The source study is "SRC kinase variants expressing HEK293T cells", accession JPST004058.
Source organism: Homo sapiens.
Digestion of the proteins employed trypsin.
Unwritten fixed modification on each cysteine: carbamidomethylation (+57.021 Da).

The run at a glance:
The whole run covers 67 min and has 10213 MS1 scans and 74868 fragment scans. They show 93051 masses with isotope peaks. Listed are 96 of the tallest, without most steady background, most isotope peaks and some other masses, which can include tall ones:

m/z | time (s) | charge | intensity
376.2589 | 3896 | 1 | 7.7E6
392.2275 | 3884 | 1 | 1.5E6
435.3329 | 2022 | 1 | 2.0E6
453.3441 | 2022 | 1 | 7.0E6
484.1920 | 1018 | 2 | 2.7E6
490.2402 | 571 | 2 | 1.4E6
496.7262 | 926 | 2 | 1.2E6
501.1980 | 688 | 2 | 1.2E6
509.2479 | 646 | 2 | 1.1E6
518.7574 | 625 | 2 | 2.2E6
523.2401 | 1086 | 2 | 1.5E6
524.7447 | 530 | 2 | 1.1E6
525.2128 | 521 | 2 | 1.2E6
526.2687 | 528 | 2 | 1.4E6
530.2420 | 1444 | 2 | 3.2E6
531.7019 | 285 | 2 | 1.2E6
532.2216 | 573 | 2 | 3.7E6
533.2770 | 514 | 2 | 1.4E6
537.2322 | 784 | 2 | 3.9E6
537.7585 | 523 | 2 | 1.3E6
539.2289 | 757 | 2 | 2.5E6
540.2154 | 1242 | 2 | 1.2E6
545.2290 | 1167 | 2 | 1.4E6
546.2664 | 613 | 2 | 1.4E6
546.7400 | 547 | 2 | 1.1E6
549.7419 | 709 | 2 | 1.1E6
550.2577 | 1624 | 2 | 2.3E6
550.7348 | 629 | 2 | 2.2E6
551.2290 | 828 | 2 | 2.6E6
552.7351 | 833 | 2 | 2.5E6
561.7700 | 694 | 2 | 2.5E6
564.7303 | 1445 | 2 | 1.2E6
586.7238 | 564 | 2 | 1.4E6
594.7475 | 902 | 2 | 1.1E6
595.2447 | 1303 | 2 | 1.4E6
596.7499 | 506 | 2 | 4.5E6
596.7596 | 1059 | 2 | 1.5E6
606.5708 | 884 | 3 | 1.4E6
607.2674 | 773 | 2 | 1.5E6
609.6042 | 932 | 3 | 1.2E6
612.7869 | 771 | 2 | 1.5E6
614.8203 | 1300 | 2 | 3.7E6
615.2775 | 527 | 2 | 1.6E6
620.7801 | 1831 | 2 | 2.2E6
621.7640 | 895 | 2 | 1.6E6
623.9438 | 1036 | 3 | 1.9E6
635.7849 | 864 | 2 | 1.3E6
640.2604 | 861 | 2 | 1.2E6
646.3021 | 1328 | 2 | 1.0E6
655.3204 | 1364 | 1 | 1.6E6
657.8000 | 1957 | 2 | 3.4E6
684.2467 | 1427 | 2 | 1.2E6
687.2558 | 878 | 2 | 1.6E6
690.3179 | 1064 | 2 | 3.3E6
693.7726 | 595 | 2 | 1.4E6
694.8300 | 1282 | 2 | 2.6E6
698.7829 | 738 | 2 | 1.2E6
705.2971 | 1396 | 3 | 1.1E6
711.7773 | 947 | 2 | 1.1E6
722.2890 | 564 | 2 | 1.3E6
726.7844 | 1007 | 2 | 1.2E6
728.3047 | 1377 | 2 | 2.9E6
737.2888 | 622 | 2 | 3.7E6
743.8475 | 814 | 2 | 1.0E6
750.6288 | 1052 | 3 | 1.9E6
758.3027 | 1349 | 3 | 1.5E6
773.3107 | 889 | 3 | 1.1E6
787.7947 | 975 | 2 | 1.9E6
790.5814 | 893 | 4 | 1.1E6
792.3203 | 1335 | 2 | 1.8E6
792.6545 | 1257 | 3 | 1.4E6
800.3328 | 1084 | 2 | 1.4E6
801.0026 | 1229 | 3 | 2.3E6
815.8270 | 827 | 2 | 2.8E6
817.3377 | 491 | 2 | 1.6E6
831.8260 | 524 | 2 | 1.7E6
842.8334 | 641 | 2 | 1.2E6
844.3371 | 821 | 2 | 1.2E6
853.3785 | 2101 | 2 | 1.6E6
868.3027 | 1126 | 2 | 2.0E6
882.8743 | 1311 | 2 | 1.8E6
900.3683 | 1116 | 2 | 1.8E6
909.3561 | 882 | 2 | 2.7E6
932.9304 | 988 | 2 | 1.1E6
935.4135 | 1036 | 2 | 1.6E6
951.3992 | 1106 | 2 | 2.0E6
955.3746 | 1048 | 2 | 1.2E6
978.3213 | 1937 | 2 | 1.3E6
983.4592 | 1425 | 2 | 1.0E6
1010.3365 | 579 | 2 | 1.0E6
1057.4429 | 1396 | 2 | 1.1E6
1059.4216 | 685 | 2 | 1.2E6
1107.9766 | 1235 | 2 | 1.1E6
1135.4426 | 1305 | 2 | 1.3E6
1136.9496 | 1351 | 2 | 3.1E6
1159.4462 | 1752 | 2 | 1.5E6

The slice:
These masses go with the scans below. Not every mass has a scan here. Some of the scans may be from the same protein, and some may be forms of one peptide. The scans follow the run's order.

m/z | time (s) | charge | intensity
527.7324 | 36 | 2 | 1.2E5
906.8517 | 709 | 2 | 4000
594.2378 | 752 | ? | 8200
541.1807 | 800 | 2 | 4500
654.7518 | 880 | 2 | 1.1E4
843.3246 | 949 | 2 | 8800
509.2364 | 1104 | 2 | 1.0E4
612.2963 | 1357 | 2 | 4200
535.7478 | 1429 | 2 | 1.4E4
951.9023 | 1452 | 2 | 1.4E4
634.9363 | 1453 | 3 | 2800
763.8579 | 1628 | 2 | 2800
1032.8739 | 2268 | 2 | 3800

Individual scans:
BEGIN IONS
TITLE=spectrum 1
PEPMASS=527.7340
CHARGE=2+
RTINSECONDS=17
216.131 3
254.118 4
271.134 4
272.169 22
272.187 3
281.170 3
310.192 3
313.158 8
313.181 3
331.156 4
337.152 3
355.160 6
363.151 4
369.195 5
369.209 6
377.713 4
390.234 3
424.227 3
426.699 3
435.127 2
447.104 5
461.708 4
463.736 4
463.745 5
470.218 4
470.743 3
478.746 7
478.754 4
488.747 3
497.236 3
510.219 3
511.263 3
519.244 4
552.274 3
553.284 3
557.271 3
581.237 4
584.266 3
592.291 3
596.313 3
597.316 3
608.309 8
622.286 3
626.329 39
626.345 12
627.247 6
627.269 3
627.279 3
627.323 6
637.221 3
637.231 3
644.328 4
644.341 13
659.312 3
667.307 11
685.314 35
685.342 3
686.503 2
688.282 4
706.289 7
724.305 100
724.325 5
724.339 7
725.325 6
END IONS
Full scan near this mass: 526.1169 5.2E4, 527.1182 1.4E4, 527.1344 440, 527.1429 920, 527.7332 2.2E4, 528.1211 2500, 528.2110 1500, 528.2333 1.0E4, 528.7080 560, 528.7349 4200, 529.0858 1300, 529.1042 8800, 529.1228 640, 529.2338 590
Identified fragments:
y(6): 724.305
y(6)-H3PO4: 626.329
b(7)-H3PO4: 685.314
y(2): 272.169
p-H3PO4(2+): 478.746
y(6)-H2O: 706.289
y(5): 627.247
y(8)(2+): 470.218
y(7)-H3PO4(2+): 377.713
y(8)-NH3(2+): 461.708
b(3): 331.156
int SK: 216.131
b(6)-H2O: 584.266
y(7)(2+): 426.699
b(5)-H2O: 497.236
Proposed peptide: DSKPSST(ph)PR
Confidence: 0.65
Other possibilities: DSKPSS(ph)TPR 0.20; DSKPS(ph)STPR 0.10
Protein: Nucleophosmin (NPM1, P06748)

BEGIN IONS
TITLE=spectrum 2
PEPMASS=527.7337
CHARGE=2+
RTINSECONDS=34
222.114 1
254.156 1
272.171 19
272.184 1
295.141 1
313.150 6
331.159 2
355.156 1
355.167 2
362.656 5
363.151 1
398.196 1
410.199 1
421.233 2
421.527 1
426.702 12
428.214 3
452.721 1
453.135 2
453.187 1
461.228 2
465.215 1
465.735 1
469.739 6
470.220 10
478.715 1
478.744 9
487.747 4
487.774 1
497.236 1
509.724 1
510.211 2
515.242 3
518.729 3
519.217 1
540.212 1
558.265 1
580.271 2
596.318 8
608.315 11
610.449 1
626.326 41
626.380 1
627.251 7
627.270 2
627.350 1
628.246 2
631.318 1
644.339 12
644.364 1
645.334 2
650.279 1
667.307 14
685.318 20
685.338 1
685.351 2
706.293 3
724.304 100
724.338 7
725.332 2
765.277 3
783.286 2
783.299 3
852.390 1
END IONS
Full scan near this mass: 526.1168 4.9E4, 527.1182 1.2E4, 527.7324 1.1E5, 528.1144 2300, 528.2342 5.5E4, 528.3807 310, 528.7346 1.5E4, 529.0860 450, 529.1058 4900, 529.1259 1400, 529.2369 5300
Identified fragments:
y(6): 724.304
y(6)-H3PO4: 626.326
b(7)-H3PO4: 685.318
y(2): 272.171
y(7)(2+): 426.702
y(8)(2+): 470.220
p-H3PO4(2+): 478.744
y(5): 627.251
b(3)-H2O: 313.150
y(6)(2+): 362.656
y(6)-H2O: 706.293
p-H2O(2+): 518.729
b(7)-H2O: 765.277
b(4): 428.214
b(5): 515.242
b(3): 331.159
b(7): 783.286
y(8)-H3PO4(2+): 421.233
int PSST(ph): 453.135
y(7): 852.390
b(4)-H2O: 410.199
y(4): 540.212
b(5)-H2O: 497.236
p-NH3(2+): 519.217
y(3): 453.187
Proposed peptide: DSKPSST(ph)PR
Confidence: 0.90
Other possibilities: DSKPSS(ph)TPR 0.05
Protein: Nucleophosmin (NPM1, P06748)

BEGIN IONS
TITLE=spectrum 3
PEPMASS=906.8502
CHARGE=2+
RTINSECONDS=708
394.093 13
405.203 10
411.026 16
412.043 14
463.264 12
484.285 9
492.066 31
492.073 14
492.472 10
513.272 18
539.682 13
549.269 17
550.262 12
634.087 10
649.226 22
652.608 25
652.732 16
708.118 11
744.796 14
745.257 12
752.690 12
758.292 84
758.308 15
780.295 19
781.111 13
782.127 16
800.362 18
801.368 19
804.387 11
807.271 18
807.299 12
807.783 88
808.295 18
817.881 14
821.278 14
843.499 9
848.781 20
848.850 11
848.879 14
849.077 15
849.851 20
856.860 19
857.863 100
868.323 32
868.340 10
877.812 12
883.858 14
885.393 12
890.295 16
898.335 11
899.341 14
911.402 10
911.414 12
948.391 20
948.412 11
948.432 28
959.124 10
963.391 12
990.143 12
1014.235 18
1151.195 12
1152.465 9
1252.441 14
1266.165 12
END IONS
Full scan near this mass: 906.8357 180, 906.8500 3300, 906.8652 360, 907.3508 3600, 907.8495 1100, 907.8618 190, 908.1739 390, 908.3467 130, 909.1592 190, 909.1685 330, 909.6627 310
Identified fragments:
p-H3PO4(2+): 857.863
y(14)-H3PO4(2+): 758.292
y(14)(2+): 807.271
y(5): 549.269
y(11): 1252.441
b(5)-H3PO4: 463.264
p-NH3(2+): 898.335
y(8): 911.402
Proposed peptide: AKPPS(ph)SSS(ph)TCTDSATR
Confidence: 0.25
Other possibilities: AKPPS(ph)SS(ph)STCTDSATR 0.15; AKPPS(ph)S(ph)SSTCTDSATR 0.15; AKPPSSS(ph)S(ph)TCTDSATR 0.05
Protein: Dysbindin (DTNBP1, Q96EV8), if the peptide is right

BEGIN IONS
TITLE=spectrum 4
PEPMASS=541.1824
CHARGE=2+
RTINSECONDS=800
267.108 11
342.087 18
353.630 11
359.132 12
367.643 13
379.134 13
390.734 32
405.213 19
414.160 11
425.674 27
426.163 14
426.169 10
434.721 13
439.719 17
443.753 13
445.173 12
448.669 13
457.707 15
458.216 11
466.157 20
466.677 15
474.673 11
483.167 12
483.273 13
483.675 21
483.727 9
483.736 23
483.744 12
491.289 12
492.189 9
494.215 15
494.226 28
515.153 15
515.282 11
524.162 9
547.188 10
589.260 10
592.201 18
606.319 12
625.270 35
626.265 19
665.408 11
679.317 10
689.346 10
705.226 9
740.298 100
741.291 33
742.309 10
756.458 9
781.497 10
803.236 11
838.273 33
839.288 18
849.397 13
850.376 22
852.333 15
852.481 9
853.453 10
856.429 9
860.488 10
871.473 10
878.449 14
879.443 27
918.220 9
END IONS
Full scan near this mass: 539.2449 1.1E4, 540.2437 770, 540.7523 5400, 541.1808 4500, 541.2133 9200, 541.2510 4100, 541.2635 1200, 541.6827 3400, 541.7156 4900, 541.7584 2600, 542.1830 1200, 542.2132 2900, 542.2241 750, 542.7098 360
Identified fragments:
y(6)-H3PO4: 740.298
y(5)-H3PO4: 625.270
y(6): 838.273
y(4)-H3PO4: 494.226
y(7)(2+): 483.675
b(3)-NH3: 342.087
y(4): 592.201
b(7)-NH3: 918.220
y(5)-H2O: 705.226
p-H3PO4(2+): 492.189
Proposed peptide: DQDMYS(ph)DK
Confidence: 0.98
Protein: Oxysterol-binding protein-related protein 8 (OSBPL8, Q9BZF1)

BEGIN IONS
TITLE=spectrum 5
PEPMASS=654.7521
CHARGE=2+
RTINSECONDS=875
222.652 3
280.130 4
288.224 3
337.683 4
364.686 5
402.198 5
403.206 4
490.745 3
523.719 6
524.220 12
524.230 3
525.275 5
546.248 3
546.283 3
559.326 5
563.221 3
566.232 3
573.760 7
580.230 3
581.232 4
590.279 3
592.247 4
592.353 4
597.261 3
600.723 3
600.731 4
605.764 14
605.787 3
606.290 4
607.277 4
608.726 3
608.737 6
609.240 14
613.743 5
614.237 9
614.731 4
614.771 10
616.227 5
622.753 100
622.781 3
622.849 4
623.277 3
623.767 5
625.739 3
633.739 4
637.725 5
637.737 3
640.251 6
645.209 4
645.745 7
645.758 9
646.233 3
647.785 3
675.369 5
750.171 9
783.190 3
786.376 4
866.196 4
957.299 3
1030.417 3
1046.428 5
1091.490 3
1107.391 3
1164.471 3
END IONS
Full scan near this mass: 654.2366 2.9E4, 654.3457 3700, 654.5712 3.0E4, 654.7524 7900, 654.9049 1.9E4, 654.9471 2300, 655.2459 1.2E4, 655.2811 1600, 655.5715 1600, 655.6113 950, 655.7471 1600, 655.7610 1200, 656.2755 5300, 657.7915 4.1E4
Identified fragments:
p-CH4SO(2+): 622.753
p-H3PO4(2+): 605.764
b(5): 750.171
p-H2O(2+): 645.745
y(7)(2+): 523.719
y(4): 559.326
y(7): 1046.428
y(6)(2+): 402.198
y(6)-NH3: 786.376
y(8)(2+): 581.232
y(5)(2+): 337.683
p-NH3(2+): 646.233
b(7)-CH4SO: 957.299
Proposed peptide: M(ox)DY(ph)EDDRLR
Confidence: 0.99
Protein: Matrin-3 (MATR3, P43243)

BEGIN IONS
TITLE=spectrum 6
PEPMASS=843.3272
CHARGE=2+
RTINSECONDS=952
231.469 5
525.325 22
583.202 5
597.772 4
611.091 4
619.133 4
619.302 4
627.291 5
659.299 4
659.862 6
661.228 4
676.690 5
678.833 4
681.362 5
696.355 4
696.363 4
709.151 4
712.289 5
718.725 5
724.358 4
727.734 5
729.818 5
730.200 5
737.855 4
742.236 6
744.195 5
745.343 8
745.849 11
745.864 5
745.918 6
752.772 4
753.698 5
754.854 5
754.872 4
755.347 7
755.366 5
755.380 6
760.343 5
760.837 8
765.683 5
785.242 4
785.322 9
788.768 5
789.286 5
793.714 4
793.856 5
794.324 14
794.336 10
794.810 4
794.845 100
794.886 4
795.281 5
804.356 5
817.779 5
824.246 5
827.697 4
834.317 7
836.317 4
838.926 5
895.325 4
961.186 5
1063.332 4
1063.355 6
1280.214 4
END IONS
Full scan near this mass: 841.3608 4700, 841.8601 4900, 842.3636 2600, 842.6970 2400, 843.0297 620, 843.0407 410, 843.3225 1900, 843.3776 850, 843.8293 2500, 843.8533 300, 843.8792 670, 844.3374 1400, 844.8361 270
Identified fragments:
p-H3PO4(2+): 794.336
p-H2O(2+): 834.317
b(6): 583.202
y(5): 760.343
y(4): 659.299
Proposed peptide: MAAAT(ph)GDMPTY(ph)QIR
Confidence: 0.35
Protein: Isoform 6 of cAMP-responsive element modulator (CREM, Q03060-8) (or a close relative), if the peptide is right

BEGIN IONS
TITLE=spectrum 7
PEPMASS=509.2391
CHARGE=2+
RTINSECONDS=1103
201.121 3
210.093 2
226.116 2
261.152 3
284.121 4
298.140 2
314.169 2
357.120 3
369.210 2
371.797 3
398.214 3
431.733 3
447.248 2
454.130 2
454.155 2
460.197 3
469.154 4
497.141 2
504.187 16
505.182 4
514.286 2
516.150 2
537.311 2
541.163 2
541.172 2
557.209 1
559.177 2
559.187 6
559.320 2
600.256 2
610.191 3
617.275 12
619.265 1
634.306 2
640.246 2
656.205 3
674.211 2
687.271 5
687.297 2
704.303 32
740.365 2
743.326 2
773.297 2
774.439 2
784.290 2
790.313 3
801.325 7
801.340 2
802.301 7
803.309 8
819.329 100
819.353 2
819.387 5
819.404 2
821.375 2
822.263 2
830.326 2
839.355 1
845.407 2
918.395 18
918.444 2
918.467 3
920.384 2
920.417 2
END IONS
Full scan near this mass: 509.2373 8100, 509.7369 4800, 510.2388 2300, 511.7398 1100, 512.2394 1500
Identified fragments:
y(6): 819.329
y(5): 704.303
y(7): 918.395
y(3): 504.187
y(4): 617.275
y(6)-H2O: 801.325
y(6)-NH3: 802.301
y(5)-NH3: 687.271
int LY(ph): 357.120
y(2): 261.152
b(3): 314.169
b(5): 514.286
int DSLY(ph): 559.177
Proposed peptide: VVDSLY(ph)NK
Confidence: 0.99
Protein: 26S proteasome non-ATPase regulatory subunit 11 (PSMD11, O00231)

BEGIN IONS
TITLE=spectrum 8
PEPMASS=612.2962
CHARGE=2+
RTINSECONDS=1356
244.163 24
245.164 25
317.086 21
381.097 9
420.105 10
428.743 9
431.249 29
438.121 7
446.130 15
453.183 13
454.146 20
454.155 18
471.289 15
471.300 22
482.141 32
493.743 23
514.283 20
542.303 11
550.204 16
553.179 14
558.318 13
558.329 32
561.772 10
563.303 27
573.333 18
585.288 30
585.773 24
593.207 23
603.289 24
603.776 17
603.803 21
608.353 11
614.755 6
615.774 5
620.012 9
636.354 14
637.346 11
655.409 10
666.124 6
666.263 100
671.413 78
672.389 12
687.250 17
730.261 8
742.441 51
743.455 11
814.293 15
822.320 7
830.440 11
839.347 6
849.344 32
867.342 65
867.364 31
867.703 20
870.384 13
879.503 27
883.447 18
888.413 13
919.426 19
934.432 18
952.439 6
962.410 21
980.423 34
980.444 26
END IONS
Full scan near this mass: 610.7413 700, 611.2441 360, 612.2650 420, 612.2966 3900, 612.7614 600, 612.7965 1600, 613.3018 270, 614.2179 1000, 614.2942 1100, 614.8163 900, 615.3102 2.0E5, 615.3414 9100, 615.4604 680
Identified fragments:
b(5): 666.263
y(6): 671.413
b(7): 867.342
y(7): 742.441
b(8): 980.423
b(7)-H2O: 849.344
b(3): 482.141
y(5): 558.329
y(8)-H2O(2+): 431.249
y(8): 879.503
p-H3PO4(2+): 563.303
y(2): 244.163
p-H2O(2+): 603.289
b(8)-H2O: 962.410
a(2): 317.086
a(3): 454.146
p-NH3(2+): 603.776
y(4): 471.289
b(4): 553.179
y(9)(2+): 561.772
int Y(ph)H: 381.097
a(7): 839.347
Proposed peptide: TY(ph)HALSNLPK
Confidence: 0.99
Protein: 26S proteasome non-ATPase regulatory subunit 11 (PSMD11, O00231)

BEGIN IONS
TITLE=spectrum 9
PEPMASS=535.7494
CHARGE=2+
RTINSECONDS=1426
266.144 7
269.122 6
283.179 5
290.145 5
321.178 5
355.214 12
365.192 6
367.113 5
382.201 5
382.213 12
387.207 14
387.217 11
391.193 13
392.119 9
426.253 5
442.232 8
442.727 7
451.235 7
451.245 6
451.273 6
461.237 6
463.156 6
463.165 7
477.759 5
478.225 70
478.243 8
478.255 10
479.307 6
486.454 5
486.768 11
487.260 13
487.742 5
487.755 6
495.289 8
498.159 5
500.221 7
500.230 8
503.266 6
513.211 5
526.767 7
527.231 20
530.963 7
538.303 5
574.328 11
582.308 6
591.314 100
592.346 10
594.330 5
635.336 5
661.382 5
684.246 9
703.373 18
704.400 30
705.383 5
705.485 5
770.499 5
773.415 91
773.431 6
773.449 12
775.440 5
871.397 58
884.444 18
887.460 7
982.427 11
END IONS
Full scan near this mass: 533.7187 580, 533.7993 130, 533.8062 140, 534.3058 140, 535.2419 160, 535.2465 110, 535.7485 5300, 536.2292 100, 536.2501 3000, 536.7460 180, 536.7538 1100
Identified fragments:
y(5): 591.314
y(7)-H3PO4: 773.415
y(4): 478.225
y(7): 871.397
y(6): 704.400
p-NH3(2+): 527.231
y(7)-H3PO4(2+): 387.207
y(3): 391.193
b(4)-H3PO4: 382.213
y(8)-NH3: 982.427
p-H3PO4(2+): 486.768
b(5)-H3PO4: 495.289
y(8)(2+): 500.230
b(4)-NH3: 463.156
b(3)-H3PO4: 269.122
y(8)-H3PO4(2+): 451.245
y(2): 290.145
Proposed peptide: AQS(ph)LLSTDR
Confidence: 0.99
Protein: 26S proteasome non-ATPase regulatory subunit 11 (PSMD11, O00231)

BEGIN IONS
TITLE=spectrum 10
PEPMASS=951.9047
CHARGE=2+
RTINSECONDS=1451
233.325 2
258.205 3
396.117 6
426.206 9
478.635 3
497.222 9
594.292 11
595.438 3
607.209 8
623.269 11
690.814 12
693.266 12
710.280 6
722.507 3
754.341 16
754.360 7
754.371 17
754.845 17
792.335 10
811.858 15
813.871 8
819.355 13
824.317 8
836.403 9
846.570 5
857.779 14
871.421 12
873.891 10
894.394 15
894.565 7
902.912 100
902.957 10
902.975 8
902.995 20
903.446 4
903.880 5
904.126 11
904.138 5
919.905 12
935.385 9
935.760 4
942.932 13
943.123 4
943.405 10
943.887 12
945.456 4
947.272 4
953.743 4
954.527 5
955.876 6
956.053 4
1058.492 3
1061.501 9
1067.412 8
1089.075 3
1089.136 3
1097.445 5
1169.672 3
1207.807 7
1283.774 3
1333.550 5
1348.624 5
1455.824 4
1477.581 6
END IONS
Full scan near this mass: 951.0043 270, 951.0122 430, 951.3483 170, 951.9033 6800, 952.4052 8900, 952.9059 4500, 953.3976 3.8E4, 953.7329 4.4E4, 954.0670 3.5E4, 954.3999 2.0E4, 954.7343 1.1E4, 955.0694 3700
Identified fragments:
p-H3PO4(2+): 902.912
y(13)(2+) isotope: 754.845
y(13)(2+): 754.341
y(14)(2+): 811.858
y(6)-NH3: 819.355
p-CH4SO(2+): 919.905
p-NH3(2+): 943.405
y(6): 836.403
b(5)-H3PO4: 426.206
b(8): 824.317
b(10): 1067.412
b(3): 396.117
b(7): 710.280
b(13)-H3PO4: 1348.624
Proposed peptide: S(ph)LDGASVNENHEIYM(ox)K
Confidence: 0.90
Protein: Isoform 2 of Band 4.1-like protein 3 (EPB41L3, Q9Y2J2-2) (or a close relative)

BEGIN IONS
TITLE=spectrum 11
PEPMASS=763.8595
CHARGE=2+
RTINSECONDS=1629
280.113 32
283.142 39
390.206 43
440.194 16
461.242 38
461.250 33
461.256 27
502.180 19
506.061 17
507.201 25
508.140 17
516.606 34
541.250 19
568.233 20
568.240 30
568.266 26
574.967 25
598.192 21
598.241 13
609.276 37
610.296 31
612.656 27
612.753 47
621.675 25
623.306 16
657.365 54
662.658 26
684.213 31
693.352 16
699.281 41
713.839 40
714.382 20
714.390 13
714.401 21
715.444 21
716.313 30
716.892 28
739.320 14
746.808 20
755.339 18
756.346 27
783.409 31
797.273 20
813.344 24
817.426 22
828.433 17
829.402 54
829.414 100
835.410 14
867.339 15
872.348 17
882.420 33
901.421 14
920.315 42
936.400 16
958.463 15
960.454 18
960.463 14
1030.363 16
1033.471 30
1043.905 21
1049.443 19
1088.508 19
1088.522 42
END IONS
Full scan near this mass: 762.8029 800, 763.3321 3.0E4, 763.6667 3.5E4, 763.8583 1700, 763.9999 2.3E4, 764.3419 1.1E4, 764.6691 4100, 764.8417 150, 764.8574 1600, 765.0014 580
Identified fragments:
y(7): 657.365
y(4): 390.206
b(5): 699.281
a(2): 283.142
y(5): 461.250
b(4): 568.240
b(9)-NH3: 1049.443
p-NH3(2+): 755.339
y(9): 828.433
y(8): 714.390
Proposed peptide: FYEQMNGPVAGASR
Confidence: 0.90
Protein: Elongation factor 1-delta (EEF1D, P29692)

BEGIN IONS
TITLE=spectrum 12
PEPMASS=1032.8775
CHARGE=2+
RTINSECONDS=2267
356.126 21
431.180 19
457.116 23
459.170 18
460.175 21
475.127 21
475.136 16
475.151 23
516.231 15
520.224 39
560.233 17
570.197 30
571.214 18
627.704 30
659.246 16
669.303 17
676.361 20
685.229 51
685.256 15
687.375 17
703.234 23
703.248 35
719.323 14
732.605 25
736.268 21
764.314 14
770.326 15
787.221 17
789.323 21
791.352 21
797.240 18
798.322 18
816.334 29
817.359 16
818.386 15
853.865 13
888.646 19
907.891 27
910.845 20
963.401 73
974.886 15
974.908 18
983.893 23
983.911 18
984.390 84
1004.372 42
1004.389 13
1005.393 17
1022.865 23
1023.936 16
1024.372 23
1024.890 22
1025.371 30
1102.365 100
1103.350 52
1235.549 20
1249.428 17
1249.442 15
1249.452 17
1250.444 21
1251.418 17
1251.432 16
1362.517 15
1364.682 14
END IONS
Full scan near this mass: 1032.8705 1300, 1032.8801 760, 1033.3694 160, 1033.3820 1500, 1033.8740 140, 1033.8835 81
Identified fragments:
y(9): 1102.365
b(8): 963.401
b(6)-H2O: 685.229
y(9)-H3PO4: 1004.372
y(4): 520.224
b(6): 703.248
b(5)-H2O: 570.197
b(7): 816.334
b(4)-H2O: 457.116
p-H3PO4(2+): 983.893
p-NH3(2+): 1024.372
b(4): 475.127
y(15)(2+): 910.845
b(7)-H2O: 798.322
y(10): 1249.428
y(11): 1362.517
Proposed peptide: EDDDIDLFGS(ph)DNEEEDK
Confidence: 0.90
Protein: Elongation factor 1-delta (EEF1D, P29692)

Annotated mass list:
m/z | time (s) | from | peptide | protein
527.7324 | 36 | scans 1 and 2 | DSKPSST(ph)PR (site uncertain) | NPM1
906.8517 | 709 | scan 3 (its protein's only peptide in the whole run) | AKPPS(ph)SSS(ph)TCTDSATR (only a guess) | DTNBP1, if the peptide is right (rests on one peptide)
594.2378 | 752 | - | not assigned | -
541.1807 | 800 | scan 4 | DQDMYS(ph)DK | OSBPL8
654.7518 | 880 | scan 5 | M(ox)DY(ph)EDDRLR | MATR3
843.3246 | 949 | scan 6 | MAAAT(ph)GDMPTY(ph)QIR (only a guess) | CREM (or a close relative), if the peptide is right
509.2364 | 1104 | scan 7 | VVDSLY(ph)NK | PSMD11
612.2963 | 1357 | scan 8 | TY(ph)HALSNLPK | PSMD11
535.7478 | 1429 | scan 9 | AQS(ph)LLSTDR | PSMD11
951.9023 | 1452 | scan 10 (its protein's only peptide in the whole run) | S(ph)LDGASVNENHEIYM(ox)K | EPB41L3 (or a close relative) (rests on one peptide)
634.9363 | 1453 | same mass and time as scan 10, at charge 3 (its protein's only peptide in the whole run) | S(ph)LDGASVNENHEIYM(ox)K | EPB41L3 (or a close relative) (rests on one peptide)
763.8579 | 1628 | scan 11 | FYEQMNGPVAGASR | EEF1D
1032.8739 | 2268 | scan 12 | EDDDIDLFGS(ph)DNEEEDK | EEF1D

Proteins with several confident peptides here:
- Scans 7, 8 and 9: 3 peptides of 26S proteasome non-ATPase regulatory subunit 11 (PSMD11, O00231). These scans cover residues 12-20, 176-185 and 410-417 of its 422 residues.
- Scans 11 and 12: 2 peptides of Elongation factor 1-delta (EEF1D, P29692). These scans cover residues 25-38 and 153-169 of its 281 residues.